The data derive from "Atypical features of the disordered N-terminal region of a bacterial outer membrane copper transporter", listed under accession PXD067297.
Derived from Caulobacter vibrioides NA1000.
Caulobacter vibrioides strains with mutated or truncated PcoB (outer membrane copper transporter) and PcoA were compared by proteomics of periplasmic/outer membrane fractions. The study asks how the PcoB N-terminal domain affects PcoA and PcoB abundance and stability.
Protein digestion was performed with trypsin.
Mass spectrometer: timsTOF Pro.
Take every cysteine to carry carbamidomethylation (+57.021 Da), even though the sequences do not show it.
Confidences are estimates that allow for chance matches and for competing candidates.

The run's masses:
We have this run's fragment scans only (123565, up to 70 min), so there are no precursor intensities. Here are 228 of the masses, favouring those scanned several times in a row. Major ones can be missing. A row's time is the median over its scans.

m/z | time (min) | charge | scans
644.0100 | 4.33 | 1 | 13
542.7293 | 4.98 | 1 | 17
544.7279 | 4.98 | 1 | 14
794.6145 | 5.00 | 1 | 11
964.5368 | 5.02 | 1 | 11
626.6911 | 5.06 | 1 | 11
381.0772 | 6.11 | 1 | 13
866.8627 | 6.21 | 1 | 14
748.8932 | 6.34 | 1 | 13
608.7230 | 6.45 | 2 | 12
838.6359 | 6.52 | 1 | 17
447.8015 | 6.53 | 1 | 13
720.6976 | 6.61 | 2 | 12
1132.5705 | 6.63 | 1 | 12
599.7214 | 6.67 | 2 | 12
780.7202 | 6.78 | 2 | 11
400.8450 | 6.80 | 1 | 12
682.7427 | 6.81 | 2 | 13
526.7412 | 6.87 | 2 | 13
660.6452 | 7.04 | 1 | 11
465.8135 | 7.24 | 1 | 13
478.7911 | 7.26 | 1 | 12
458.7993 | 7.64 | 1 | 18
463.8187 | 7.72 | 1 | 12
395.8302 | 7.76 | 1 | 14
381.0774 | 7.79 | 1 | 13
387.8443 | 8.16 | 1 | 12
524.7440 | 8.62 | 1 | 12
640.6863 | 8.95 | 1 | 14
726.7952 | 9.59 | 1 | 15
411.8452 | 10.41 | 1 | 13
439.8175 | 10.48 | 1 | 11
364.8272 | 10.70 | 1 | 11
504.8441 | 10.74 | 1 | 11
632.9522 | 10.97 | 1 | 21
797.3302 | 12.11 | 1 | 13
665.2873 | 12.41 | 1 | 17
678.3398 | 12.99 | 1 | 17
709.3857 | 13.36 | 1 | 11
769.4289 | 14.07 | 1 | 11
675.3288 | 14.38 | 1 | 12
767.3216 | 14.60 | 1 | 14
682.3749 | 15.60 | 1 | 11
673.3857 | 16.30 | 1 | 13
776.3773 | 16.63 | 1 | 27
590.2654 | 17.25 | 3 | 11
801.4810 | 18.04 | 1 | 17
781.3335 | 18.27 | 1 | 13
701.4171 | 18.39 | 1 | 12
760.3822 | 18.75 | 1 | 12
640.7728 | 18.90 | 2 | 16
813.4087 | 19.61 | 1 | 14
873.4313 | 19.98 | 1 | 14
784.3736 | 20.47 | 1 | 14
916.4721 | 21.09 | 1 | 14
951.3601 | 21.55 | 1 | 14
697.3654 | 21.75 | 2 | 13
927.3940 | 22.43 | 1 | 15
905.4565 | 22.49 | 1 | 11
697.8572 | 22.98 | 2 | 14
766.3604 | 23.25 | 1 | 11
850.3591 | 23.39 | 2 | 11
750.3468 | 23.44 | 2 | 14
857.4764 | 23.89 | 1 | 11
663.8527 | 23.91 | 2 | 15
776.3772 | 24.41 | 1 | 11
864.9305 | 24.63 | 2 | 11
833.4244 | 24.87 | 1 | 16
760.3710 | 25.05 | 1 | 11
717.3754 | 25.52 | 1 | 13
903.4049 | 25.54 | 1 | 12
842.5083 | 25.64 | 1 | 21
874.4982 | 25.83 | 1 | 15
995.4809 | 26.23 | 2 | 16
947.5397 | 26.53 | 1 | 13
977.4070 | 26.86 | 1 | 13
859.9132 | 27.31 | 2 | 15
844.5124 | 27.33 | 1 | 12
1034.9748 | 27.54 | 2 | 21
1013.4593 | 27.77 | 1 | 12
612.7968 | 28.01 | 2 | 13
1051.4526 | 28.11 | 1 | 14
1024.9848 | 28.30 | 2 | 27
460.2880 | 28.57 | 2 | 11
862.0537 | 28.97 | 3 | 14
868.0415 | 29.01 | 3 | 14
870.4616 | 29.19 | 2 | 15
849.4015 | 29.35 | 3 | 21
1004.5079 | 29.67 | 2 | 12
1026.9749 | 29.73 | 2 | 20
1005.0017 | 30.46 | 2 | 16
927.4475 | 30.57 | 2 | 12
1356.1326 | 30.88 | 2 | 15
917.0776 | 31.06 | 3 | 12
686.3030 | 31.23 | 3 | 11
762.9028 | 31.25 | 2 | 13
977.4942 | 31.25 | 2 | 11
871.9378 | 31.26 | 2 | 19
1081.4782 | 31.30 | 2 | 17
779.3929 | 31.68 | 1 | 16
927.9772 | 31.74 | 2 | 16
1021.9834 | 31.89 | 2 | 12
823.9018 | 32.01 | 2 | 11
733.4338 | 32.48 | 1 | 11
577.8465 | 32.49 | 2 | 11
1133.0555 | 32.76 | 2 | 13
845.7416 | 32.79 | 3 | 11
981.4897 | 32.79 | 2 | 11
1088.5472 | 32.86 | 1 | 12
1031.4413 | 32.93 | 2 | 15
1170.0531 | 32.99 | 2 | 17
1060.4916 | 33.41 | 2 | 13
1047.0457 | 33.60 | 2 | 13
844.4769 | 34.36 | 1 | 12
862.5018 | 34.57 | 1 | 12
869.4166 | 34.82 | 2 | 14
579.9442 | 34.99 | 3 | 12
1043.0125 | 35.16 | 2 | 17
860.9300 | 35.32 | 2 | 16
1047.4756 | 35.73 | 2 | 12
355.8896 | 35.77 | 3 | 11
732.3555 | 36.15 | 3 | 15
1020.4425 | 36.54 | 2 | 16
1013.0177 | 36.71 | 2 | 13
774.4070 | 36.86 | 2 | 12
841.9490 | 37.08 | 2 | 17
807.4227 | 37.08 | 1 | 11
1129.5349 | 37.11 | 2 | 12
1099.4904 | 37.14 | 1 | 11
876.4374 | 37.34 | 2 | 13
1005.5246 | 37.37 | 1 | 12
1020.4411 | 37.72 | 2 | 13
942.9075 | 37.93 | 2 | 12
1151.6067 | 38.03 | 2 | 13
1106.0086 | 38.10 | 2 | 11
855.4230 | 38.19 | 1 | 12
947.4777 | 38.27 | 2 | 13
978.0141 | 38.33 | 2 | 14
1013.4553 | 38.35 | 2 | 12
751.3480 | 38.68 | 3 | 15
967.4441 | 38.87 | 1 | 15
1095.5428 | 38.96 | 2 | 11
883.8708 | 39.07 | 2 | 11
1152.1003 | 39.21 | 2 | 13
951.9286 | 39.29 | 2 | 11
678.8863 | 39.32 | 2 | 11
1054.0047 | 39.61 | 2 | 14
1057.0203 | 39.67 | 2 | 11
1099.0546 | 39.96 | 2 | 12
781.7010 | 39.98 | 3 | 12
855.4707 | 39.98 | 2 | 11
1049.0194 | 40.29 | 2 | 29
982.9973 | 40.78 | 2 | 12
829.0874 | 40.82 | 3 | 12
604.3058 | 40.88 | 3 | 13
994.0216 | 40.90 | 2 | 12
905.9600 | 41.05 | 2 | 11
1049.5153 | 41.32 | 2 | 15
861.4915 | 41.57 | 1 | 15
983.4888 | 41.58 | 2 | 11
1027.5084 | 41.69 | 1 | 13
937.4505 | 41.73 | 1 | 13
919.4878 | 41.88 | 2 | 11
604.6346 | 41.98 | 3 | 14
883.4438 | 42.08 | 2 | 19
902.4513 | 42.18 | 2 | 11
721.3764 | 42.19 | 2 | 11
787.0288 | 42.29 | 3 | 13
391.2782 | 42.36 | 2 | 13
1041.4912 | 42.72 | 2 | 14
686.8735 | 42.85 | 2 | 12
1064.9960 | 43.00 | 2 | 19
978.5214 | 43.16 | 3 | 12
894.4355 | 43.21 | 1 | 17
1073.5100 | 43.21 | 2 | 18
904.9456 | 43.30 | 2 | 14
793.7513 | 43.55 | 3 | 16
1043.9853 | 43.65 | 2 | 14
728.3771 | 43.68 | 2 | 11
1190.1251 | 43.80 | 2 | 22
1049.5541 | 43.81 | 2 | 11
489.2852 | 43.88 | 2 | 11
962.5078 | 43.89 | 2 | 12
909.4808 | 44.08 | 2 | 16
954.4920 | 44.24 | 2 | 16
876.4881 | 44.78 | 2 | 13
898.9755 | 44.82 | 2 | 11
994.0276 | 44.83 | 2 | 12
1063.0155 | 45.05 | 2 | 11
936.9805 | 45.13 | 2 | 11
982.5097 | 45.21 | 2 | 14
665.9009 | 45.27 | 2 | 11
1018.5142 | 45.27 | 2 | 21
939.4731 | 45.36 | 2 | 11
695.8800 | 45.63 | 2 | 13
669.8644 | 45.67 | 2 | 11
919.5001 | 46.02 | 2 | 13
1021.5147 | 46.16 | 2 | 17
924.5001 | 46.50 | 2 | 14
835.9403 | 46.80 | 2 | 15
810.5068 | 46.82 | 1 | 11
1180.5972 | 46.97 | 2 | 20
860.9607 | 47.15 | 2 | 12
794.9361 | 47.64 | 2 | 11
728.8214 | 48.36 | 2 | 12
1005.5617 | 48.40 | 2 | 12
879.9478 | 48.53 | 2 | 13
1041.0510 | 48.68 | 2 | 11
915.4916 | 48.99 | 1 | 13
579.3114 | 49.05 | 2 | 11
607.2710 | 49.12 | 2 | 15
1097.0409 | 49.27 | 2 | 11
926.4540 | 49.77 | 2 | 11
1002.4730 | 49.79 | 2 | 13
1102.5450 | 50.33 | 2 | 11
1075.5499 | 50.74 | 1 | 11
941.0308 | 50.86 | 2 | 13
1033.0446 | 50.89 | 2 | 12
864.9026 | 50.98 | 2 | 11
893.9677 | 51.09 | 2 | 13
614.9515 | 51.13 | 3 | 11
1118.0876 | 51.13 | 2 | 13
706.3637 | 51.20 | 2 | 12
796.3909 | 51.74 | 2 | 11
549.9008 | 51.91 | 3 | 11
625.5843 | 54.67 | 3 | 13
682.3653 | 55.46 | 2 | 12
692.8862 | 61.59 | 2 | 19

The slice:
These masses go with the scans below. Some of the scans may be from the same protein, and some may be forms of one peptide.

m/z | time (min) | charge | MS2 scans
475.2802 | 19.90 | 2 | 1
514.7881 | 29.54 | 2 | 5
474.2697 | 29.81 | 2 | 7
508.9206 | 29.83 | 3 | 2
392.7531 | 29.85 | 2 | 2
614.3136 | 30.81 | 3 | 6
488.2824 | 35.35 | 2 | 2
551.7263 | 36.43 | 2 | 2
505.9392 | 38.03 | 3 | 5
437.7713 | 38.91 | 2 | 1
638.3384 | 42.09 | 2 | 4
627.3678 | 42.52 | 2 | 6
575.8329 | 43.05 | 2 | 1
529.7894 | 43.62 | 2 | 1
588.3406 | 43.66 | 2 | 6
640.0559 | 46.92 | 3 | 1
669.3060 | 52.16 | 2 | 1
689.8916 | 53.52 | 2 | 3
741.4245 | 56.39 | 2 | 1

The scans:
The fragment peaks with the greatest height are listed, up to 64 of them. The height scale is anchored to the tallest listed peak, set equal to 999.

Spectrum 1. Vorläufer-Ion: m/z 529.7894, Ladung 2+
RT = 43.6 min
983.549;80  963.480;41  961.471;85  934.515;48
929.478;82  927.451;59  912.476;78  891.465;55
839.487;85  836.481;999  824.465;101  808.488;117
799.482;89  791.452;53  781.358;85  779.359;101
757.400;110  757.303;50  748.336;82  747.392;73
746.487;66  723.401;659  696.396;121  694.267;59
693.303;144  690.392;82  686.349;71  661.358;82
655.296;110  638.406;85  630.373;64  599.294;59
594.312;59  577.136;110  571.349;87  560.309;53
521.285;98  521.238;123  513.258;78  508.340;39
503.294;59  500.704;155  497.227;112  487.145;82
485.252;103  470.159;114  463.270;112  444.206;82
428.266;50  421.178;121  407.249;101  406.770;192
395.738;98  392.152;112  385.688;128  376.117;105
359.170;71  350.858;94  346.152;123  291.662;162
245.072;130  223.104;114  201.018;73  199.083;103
Interpreted peaks:
  223.104 y2 +FG
  799.482 y7
  513.258 b4
  723.401 b6 +PI
  836.481 b7 +L
  983.549 b8 +F
  808.488 a7
  521.285 p-17^2+
Proposed sequence: CVRPPILFG, probability 0.95
Protein: 5-methyltetrahydropteroyltriglutamate--homocysteine methyltransferase (metE, Q9AAW1)

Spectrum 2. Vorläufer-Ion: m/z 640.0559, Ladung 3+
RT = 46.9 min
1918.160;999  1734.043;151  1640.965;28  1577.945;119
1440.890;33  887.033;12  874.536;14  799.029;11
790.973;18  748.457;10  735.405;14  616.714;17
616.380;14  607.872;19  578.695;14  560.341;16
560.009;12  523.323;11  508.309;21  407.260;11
Interpreted peaks:
  407.260 y3 +FLK
  508.309 y4 +T
  874.536 y8
  1440.890 y13
  1577.945 y14 +H
  1734.043 y16 +GV
  616.380 y17^3+ +L
  607.872 b12^2+
  1640.965 b16-18
  1918.160 p
  616.714 y17^3+ iso1
Proposed sequence: ALGVHTRPVLLGPVTFLK, probability 0.90
Protein: 5-methyltetrahydropteroyltriglutamate--homocysteine methyltransferase (metE, Q9AAW1)

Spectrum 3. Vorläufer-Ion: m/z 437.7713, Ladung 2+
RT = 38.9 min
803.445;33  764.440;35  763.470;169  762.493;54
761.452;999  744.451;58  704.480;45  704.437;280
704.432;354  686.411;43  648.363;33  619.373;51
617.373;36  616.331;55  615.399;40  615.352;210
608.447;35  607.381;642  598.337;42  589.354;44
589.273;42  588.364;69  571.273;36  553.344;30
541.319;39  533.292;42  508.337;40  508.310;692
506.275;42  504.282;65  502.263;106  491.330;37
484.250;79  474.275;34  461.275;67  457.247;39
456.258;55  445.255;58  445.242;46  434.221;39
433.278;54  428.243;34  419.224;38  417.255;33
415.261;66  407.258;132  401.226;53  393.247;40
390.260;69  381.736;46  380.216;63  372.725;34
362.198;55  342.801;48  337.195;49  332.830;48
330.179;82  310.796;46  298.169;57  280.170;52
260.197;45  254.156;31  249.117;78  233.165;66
Interpreted peaks:
  260.197 y2 +LK
  407.258 y3 +F
  508.310 y4 +T
  607.381 y5 +V
  704.432 y6 +P
  761.452 y7 +G
  615.352 b6
  686.411 y6-18
  372.725 y7-17^2+
  445.242 PVTF internal
  461.275 VTFL internal
Proposed sequence: LGPVTFLK, probability 0.99
Protein: 5-methyltetrahydropteroyltriglutamate--homocysteine methyltransferase (metE, Q9AAW1)

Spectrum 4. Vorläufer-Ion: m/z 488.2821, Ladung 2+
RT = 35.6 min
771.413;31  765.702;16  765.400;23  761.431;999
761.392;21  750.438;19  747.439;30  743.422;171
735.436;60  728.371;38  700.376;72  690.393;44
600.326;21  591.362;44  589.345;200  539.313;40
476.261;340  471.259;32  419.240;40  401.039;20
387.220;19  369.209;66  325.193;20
Interpreted peaks:
  419.240 y3 +FPR
  476.261 y4 +G
  589.345 y5 +L
  690.393 y6 +T
  761.431 y7 +A
  387.220 b4
  743.422 y7-18
  369.209 b4-18
  539.313 b6-18
Proposed sequence: TIATLGFPR, probability 0.99
Protein: 5-methyltetrahydropteroyltriglutamate--homocysteine methyltransferase (metE, Q9AAW1)

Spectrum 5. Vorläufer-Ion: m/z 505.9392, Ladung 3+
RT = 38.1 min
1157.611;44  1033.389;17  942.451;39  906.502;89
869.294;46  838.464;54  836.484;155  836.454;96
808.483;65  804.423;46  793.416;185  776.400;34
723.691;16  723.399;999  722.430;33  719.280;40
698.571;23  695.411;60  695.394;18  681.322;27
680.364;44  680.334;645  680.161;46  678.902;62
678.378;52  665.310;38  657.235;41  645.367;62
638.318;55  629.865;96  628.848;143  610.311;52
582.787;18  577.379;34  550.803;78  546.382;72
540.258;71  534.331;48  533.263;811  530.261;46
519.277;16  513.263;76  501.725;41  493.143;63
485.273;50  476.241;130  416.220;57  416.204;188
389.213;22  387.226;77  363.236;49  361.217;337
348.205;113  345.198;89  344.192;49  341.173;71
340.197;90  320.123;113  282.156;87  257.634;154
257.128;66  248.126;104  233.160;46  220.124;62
Compared with scan 1, this peptide measures about 457.23 Da heavier. Recurring here: scan 1's b4, b6 and b7. Moved by the same mass: scan 1's y2 to 680.334 (y6 here).
Interpreted peaks:
  361.217 y3 +VSR
  476.241 y4 +D
  533.263 y5 +G
  680.334 y6 +F
  793.416 y7 +L
  906.502 y8 +I
  550.803 y10^2+ +PP
  628.848 y11^2+ +R
  678.378 y12^2+ +V
  416.204 b3 +CVR
  513.263 b4 +P
  257.128 b4^2+
  610.311 b5 +P
  723.399 b6 +I
  836.484 b7 +L
  344.192 y3-17
  776.400 y7-17
  248.126 b4-18^2+
  695.394 a6
  808.483 a7
  320.123 FGD internal
Proposed sequence: CVRPPILFGDVSR, probability 0.99
Protein: 5-methyltetrahydropteroyltriglutamate--homocysteine methyltransferase (metE, Q9AAW1)

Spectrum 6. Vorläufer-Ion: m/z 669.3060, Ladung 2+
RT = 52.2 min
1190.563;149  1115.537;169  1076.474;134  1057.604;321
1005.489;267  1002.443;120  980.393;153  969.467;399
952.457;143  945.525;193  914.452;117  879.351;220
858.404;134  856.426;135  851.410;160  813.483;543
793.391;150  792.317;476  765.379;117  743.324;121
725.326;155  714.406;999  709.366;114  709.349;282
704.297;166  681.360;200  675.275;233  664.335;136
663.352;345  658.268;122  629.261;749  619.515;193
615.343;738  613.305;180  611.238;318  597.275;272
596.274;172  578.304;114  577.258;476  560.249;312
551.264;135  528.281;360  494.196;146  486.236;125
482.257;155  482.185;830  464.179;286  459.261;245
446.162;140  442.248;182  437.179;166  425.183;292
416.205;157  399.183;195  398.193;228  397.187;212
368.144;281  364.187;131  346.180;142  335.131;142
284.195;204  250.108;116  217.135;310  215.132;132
Interpreted peaks:
  368.144 y3 +YGE
  482.185 y5 +GG
  629.261 y6 +F
  792.317 y7 +Y
  879.351 y8 +S
  980.393 y9 +T
  459.261 b4
  709.366 b6 +SY
  856.426 b7 +F
  1190.563 b11
  464.179 y5-18
  611.238 y6-18
  528.281 b5-18
  952.457 b9-18
  1115.537 b10-18
  217.135 a2
  681.360 a6
  335.131 GGYG internal
  346.180 MLT internal
  425.183 YFGG internal
Proposed sequence: LMLTSYFGGYGE, probability 0.99
Protein: 5-methyltetrahydropteroyltriglutamate--homocysteine methyltransferase (metE, Q9AAW1)

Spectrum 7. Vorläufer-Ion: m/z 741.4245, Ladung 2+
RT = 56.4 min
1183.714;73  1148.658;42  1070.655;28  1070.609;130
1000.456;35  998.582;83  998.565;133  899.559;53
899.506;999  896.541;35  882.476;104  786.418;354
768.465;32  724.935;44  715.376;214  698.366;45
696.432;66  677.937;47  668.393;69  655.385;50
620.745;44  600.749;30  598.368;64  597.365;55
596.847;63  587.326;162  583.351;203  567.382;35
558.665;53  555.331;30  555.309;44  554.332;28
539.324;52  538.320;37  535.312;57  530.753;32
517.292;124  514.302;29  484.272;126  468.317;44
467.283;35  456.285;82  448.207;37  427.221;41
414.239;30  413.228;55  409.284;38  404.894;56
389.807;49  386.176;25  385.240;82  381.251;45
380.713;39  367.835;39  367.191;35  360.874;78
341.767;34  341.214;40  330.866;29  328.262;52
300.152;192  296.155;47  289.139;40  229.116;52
Interpreted peaks:
  587.326 y6
  715.376 y7 +Q
  786.418 y8 +A
  899.506 y9 +L
  998.582 y10 +V
  535.312 y11^2+ +A
  229.116 b2 +VE
  300.152 b3 +A
  484.272 b5 +LA
  583.351 b6 +V
  696.432 b7 +L
  386.176 y4-17
  698.366 y7-17
  882.476 y9-17
Proposed sequence: VEALAVLAQALNGGR, probability 0.99
Protein: 5-methyltetrahydropteroyltriglutamate--homocysteine methyltransferase (metE, Q9AAW1)

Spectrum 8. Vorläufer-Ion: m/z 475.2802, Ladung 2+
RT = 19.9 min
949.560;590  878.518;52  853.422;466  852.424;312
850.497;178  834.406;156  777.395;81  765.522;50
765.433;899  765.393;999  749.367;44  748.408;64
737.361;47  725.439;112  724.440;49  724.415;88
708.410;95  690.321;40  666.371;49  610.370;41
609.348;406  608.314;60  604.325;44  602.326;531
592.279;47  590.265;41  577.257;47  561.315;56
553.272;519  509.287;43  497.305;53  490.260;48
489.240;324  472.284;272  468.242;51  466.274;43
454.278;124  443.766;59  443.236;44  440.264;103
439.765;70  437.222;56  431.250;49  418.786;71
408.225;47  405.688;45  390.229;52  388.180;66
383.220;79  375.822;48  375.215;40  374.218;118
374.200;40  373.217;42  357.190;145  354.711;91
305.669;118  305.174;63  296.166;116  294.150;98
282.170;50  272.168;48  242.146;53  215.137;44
Compared with scan 2, the neutral mass is about 968.60 Da lighter. Moved by the same mass: scan 2's y13 to 472.284 (y4 here), y14 to 609.348 (y5 here), y16 to 765.433 (y7 here).
Interpreted peaks:
  215.137 y2 +PV
  472.284 y4 +TR
  609.348 y5 +H
  305.174 y5^2+
  708.410 y6 +V
  354.711 y6^2+
  765.433 y7 +G
  383.220 y7^2+
  878.518 y8 +L
  439.765 y8^2+
  242.146 b3 +ALG
  454.278 y4-18
  296.166 y5-18^2+
  748.408 y7-17
  374.218 y7-18^2+
  431.250 y8-17^2+
  561.315 b6-18
  408.225 b8-17^2+
  466.274 p-18^2+
Proposed sequence: ALGVHTRPV, probability 0.99
Protein: 5-methyltetrahydropteroyltriglutamate--homocysteine methyltransferase (metE, Q9AAW1)

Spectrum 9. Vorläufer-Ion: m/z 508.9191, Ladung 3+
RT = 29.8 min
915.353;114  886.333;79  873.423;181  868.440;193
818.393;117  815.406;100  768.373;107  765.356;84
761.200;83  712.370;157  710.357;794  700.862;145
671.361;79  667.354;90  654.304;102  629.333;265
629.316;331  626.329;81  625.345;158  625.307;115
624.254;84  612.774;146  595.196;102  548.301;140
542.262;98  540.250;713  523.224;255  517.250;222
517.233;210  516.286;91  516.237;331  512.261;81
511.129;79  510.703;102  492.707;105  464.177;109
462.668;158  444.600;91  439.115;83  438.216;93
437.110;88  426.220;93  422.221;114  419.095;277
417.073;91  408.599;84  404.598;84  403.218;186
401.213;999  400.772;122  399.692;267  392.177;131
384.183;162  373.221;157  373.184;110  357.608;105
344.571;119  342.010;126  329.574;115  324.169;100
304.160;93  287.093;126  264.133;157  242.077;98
Interpreted peaks:
  304.160 y2 +ER
  401.213 y3 +P
  516.237 y4 +D
  629.333 y5 +I
  815.406 y6 +W
  540.250 b5
  710.357 b7 +IG
  384.183 y3-17
  399.692 y6-17^2+
  523.224 b5-17
Proposed sequence: RPDGNIGWIDPER, probability 0.99
Protein: Ribosome hibernation promoting factor (hpf, A0A0H3CE34)

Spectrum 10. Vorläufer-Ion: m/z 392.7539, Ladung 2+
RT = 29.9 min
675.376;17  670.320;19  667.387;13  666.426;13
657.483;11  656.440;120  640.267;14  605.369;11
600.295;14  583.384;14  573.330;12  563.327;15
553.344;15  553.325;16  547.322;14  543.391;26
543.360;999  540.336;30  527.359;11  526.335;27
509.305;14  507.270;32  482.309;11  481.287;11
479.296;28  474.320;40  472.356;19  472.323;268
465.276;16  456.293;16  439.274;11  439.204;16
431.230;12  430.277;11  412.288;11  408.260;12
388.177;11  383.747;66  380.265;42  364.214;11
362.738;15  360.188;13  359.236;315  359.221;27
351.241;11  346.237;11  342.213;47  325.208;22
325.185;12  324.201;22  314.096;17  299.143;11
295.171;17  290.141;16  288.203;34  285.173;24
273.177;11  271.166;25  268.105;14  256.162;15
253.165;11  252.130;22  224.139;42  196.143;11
Interpreted peaks:
  288.203 y2 +IR
  359.236 y3 +A
  472.323 y4 +L
  543.360 y5 +A
  656.440 y6 +I
  342.213 y3-17
  526.335 y5-17
  224.139 b2-18
  295.171 b3-18
  408.260 b4-18
  479.296 b5-18
  383.747 p-18^2+
  256.162 ALA internal
Proposed sequence: QIALAIR, probability 0.95
Protein: 5-methyltetrahydropteroyltriglutamate--homocysteine methyltransferase (metE, Q9AAW1)

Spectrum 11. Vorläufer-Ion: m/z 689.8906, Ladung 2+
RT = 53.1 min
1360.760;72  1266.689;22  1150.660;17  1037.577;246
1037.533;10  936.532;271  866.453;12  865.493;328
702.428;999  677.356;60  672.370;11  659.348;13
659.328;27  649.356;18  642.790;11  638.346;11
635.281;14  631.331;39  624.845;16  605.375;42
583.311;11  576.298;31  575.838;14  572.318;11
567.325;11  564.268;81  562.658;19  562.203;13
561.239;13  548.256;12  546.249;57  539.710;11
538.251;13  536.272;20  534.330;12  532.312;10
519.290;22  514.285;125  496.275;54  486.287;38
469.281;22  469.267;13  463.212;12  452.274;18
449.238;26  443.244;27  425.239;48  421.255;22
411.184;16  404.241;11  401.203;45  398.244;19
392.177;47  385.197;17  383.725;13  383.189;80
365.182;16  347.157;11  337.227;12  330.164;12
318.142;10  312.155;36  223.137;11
Interpreted peaks:
  421.255 y3 +VFR
  605.375 y5 +AI
  702.428 y6 +P
  865.493 y7 +Y
  936.532 y8 +A
  1037.577 y9 +T
  519.290 y9^2+
  1150.660 y10 +L
  575.838 y10^2+
  443.244 b4
  514.285 b5 +A
  677.356 b6 +Y
  567.325 y10-17^2+
  425.239 b4-18
  496.275 b5-18
  659.348 b6-18
  486.287 a5
  649.356 a6
  312.155 DLT-18 internal
  330.164 DLT internal
  401.203 DLTA internal
  449.238 LTAY internal
Proposed sequence: LDLTAYPAIVFR, probability 0.99
Protein: Ribosome hibernation promoting factor (hpf, A0A0H3CE34)

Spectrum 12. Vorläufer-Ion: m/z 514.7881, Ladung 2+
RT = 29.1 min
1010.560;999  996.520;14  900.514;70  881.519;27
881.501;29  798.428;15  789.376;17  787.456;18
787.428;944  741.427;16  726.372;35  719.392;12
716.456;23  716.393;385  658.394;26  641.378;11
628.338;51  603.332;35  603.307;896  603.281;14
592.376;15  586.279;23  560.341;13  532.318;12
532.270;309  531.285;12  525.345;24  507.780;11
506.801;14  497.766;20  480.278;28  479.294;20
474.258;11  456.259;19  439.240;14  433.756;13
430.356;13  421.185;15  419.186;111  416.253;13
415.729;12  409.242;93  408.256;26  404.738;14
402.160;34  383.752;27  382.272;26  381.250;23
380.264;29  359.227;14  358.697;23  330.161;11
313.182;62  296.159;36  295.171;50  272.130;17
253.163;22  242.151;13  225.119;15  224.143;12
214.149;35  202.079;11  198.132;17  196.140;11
Relative to scan 10, this peptide measures about 244.07 Da heavier. Shifted by that mass: scan 10's y2 to 532.270 (y4 here), y3 to 603.307 (y5 here), y4 to 716.393 (y6 here), y5 to 787.428 (y7 here), y6 to 900.514 (y8 here).
Interpreted peaks:
  419.186 y3 +RDE
  532.270 y4 +I
  603.307 y5 +A
  716.393 y6 +L
  358.697 y6^2+
  787.428 y7 +A
  900.514 y8 +I
  242.151 b2 +QI
  313.182 b3 +A
  383.752 b7^2+
  881.519 b8 +D
  402.160 y3-17
  586.279 y5-17
  295.171 b3-18
  296.159 b3-17
  408.256 b4-18
  409.242 b4-17
  479.294 b5-18
  480.278 b5-17
  592.376 b6-18
  456.259 AIRD internal
Proposed sequence: QIALAIRDE, probability 0.99
Protein: 5-methyltetrahydropteroyltriglutamate--homocysteine methyltransferase (metE, Q9AAW1)

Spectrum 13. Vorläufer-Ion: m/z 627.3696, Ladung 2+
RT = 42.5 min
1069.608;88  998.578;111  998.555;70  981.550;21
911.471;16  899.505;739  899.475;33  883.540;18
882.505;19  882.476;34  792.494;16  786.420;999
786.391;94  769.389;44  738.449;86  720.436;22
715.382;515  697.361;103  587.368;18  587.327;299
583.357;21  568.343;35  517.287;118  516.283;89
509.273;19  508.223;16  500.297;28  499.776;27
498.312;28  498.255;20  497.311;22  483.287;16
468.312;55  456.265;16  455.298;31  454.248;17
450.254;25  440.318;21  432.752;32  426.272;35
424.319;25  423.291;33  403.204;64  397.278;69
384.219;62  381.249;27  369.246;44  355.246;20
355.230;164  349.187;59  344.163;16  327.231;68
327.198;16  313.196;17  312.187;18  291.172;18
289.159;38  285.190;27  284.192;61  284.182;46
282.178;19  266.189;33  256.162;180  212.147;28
Against scan 7, this peptide measures about 228.11 Da lighter. Recurring here: scan 7's y6, y7, y8, y9 and y10. Moved by the same mass: scan 7's b5 to 256.162 (b3 here), b7 to 468.312 (b5 here).
Interpreted peaks:
  289.159 y3 +GGR
  403.204 y4 +N
  516.283 y5 +L
  587.327 y6 +A
  715.382 y7 +Q
  786.420 y8 +A
  899.505 y9 +L
  450.254 y9^2+
  998.578 y10 +V
  1069.608 y11 +A
  256.162 b3 +ALA
  355.230 b4 +V
  468.312 b5 +L
  738.449 b8 +AQA
  769.389 y8-17
  882.476 y9-17
  981.550 y10-17
  720.436 b8-18
  397.278 LAVL internal
Proposed sequence: ALAVLAQALNGGR, probability 0.99
Protein: 5-methyltetrahydropteroyltriglutamate--homocysteine methyltransferase (metE, Q9AAW1)

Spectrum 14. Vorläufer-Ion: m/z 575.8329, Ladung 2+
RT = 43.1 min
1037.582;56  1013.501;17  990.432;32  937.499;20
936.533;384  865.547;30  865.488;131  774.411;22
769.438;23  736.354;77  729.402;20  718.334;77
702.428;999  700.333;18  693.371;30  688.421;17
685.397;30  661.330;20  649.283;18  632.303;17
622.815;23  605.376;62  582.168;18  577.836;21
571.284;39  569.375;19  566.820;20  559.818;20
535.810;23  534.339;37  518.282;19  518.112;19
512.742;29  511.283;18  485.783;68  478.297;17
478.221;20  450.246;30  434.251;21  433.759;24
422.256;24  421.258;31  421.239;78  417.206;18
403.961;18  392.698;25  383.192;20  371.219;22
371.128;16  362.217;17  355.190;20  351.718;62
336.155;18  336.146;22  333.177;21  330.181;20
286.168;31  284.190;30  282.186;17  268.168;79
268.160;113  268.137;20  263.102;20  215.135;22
Relative to scan 11, the neutral mass is about 228.12 Da lighter. Recurring here: that scan's y3, y5, y6, y7, y8 and y9.
Interpreted peaks:
  421.258 y3 +VFR
  534.339 y4 +I
  605.376 y5 +A
  702.428 y6 +P
  351.718 y6^2+
  865.488 y7 +Y
  936.533 y8 +A
  1037.582 y9 +T
  685.397 y6-17
  268.168 b3-18
  566.820 p-18^2+
  336.155 TAY internal
Proposed sequence: LTAYPAIVFR, probability 0.99
Protein: Ribosome hibernation promoting factor (hpf, A0A0H3CE34)

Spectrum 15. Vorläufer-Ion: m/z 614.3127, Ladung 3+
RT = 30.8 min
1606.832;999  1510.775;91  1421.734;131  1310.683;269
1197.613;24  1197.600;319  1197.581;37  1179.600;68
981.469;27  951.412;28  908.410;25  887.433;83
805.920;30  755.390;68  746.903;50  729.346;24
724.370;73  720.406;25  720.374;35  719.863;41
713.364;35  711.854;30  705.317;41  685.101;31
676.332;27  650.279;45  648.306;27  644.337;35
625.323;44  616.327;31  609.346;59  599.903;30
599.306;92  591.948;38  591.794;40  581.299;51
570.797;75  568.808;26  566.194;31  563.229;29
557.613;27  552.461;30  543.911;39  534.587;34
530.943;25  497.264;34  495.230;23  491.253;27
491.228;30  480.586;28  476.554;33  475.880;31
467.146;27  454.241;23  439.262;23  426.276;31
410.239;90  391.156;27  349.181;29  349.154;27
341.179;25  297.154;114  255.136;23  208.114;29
Interpreted peaks:
  609.346 y5
  724.370 y6 +D
  887.433 y7 +Y
  570.797 y10^2+ +PGV
  1197.600 y11 +G
  599.306 y11^2+
  1310.683 y12 +I
  719.863 y13^2+ +Q
  755.390 y14^2+ +A
  1606.832 y15 +P
  644.337 b6
  1179.600 y11-18
  1421.734 y13-17
  297.154 PAQ internal
  410.239 PAQI internal
  491.253 VYDI internal
Proposed sequence: AYPAQIGPGVYDIHSPR, probability 0.99
Protein: 5-methyltetrahydropteroyltriglutamate--homocysteine methyltransferase (metE, Q9AAW1)

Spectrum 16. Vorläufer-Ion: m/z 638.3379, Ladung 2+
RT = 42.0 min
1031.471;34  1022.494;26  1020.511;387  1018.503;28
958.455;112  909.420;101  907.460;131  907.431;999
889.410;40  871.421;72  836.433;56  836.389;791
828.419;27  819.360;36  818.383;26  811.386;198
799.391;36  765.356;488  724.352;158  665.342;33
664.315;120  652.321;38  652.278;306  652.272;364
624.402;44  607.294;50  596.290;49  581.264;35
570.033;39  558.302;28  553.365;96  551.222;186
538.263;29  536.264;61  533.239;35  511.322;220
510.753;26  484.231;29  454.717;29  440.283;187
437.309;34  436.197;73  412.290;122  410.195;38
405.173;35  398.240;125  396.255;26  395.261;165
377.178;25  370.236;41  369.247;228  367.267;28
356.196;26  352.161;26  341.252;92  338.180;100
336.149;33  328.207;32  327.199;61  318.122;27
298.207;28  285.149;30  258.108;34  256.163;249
Interpreted peaks:
  436.197 y3 +TCR
  551.222 y4 +D
  652.272 y5 +T
  765.356 y6 +L
  836.389 y7 +A
  907.431 y8 +A
  1020.511 y9 +L
  510.753 y9^2+
  256.163 b3 +AAL
  369.247 b4 +L
  440.283 b5 +A
  511.322 b6 +A
  624.402 b7 +L
  318.122 y2-17
  818.383 y7-18
  819.360 y7-17
  410.195 y7-17^2+
  889.410 y8-18
  558.302 y10-18^2+
  341.252 a4
  412.290 a5
Proposed sequence: AALLAALTDTCR, probability 0.99
Protein: YbjN domain-containing protein (CCNA_00867, A0A0H3C5S4)

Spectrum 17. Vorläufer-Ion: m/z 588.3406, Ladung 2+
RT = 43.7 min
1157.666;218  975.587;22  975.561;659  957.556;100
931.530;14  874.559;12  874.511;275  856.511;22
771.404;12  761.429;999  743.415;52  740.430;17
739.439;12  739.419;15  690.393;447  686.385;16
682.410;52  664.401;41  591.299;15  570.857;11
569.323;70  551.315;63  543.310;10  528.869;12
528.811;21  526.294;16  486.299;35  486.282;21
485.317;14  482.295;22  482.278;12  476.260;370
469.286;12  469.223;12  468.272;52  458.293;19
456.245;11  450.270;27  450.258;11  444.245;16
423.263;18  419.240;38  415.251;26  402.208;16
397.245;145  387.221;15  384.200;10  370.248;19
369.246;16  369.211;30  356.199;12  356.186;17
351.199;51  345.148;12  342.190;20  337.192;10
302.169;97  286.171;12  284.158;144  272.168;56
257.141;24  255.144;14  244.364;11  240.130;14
Compared with scan 4, the neutral mass is about 200.12 Da heavier. The peaks in common include that scan's y3, y4, y6 and y7.
Interpreted peaks:
  272.168 y2 +PR
  419.240 y3 +F
  476.260 y4 +G
  690.393 y6 +TL
  761.429 y7 +A
  874.511 y8 +I
  975.561 y9 +T
  302.169 b3 +TVT
  415.251 b4 +I
  486.299 b5 +A
  255.144 y2-17
  402.208 y3-17
  743.415 y7-18
  856.511 y8-18
  957.556 y9-18
  528.811 y10-18^2+
  284.158 b3-18
  397.245 b4-18
  569.323 b6-18
  682.410 b7-18
  739.439 b8-18
  458.293 a5
  387.221 TIAT internal
Proposed sequence: TVTIATLGFPR, probability 0.99
Protein: 5-methyltetrahydropteroyltriglutamate--homocysteine methyltransferase (metE, Q9AAW1)

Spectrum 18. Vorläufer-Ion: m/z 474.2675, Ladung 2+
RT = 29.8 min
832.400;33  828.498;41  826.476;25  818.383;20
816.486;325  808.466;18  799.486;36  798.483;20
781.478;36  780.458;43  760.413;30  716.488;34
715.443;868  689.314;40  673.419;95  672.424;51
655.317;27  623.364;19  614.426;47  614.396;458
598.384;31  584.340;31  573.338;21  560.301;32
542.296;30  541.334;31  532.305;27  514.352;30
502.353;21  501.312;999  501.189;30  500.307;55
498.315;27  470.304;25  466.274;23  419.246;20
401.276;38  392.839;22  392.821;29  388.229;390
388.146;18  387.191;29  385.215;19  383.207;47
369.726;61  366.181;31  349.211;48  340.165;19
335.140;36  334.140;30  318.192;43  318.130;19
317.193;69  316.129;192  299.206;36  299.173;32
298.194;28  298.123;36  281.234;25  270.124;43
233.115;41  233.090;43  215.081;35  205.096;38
Interpreted peaks:
  317.193 y3 +AAR
  388.229 y4 +A
  501.312 y5 +L
  614.396 y6 +L
  715.443 y7 +T
  816.486 y8 +T
  334.140 b3 +MTT
  560.301 b5 +LL
  798.483 y8-18
  215.081 b2-18
  316.129 b3-18
  542.296 b5-18
Proposed sequence: MTTLLAAAR, probability 0.99
Protein: 5-methyltetrahydropteroyltriglutamate--homocysteine methyltransferase (metE, Q9AAW1)

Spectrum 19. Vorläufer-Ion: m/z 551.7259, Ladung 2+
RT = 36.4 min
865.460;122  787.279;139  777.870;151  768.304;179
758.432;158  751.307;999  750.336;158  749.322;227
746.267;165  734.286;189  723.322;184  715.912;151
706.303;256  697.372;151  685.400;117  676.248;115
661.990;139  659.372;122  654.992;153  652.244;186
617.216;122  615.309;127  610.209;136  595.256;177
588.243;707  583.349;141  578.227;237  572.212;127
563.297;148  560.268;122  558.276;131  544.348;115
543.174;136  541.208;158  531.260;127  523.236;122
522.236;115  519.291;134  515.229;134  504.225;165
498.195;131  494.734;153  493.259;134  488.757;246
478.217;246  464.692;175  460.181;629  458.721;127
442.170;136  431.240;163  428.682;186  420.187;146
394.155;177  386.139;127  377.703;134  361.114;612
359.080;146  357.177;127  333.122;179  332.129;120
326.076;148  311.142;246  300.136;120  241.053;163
Interpreted peaks:
  361.114 b3 +NDM
  460.181 b4 +V
  588.243 b5 +Q
  751.307 b6 +Y
  442.170 b4-18
  734.286 b6-17
  333.122 a3
  522.236 MVQY internal
Proposed sequence: NDMVQYFGE, probability 0.85
Protein: 5-methyltetrahydropteroyltriglutamate--homocysteine methyltransferase (metE, Q9AAW1)

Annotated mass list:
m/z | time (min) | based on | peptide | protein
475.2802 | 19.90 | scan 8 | ALGVHTRPV | metE
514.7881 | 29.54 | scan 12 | QIALAIRDE | metE
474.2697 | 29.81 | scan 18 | MTTLLAAAR | metE
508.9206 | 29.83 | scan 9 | RPDGNIGWIDPER | hpf
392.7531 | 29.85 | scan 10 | QIALAIR | metE
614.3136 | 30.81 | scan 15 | AYPAQIGPGVYDIHSPR | metE
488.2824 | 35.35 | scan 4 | TIATLGFPR | metE
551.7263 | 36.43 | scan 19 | NDMVQYFGE | metE
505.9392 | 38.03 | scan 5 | CVRPPILFGDVSR | metE
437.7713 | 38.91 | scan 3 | LGPVTFLK | metE
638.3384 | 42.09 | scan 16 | AALLAALTDTCR | YbjN domain-containing protein (A0A0H3C5S4)
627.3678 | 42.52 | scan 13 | ALAVLAQALNGGR | metE
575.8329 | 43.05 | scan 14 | LTAYPAIVFR | hpf
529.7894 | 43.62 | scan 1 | CVRPPILFG | metE
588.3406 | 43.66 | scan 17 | TVTIATLGFPR | metE
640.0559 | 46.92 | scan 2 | ALGVHTRPVLLGPVTFLK | metE
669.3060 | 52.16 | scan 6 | LMLTSYFGGYGE | metE
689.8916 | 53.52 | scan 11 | LDLTAYPAIVFR | hpf
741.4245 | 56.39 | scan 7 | VEALAVLAQALNGGR | metE

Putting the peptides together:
- Scans 1, 2, 3, 4, 5, 6, 7, 8, 10, 12, 13, 15, 17, 18 and 19: 15 peptides of 5-methyltetrahydropteroyltriglutamate--homocysteine methyltransferase (metE, Q9AAW1). These scans cover residues 2-12, 167-184, 256-267, 374-388, 512-520, 540-552, 600-608, 705-721 and 728-736 of its 777 residues.
- Scans 9, 11 and 14: 3 peptides of Ribosome hibernation promoting factor (hpf, A0A0H3CE34). These scans cover residues 161-172 and 185-197 of its 208 residues.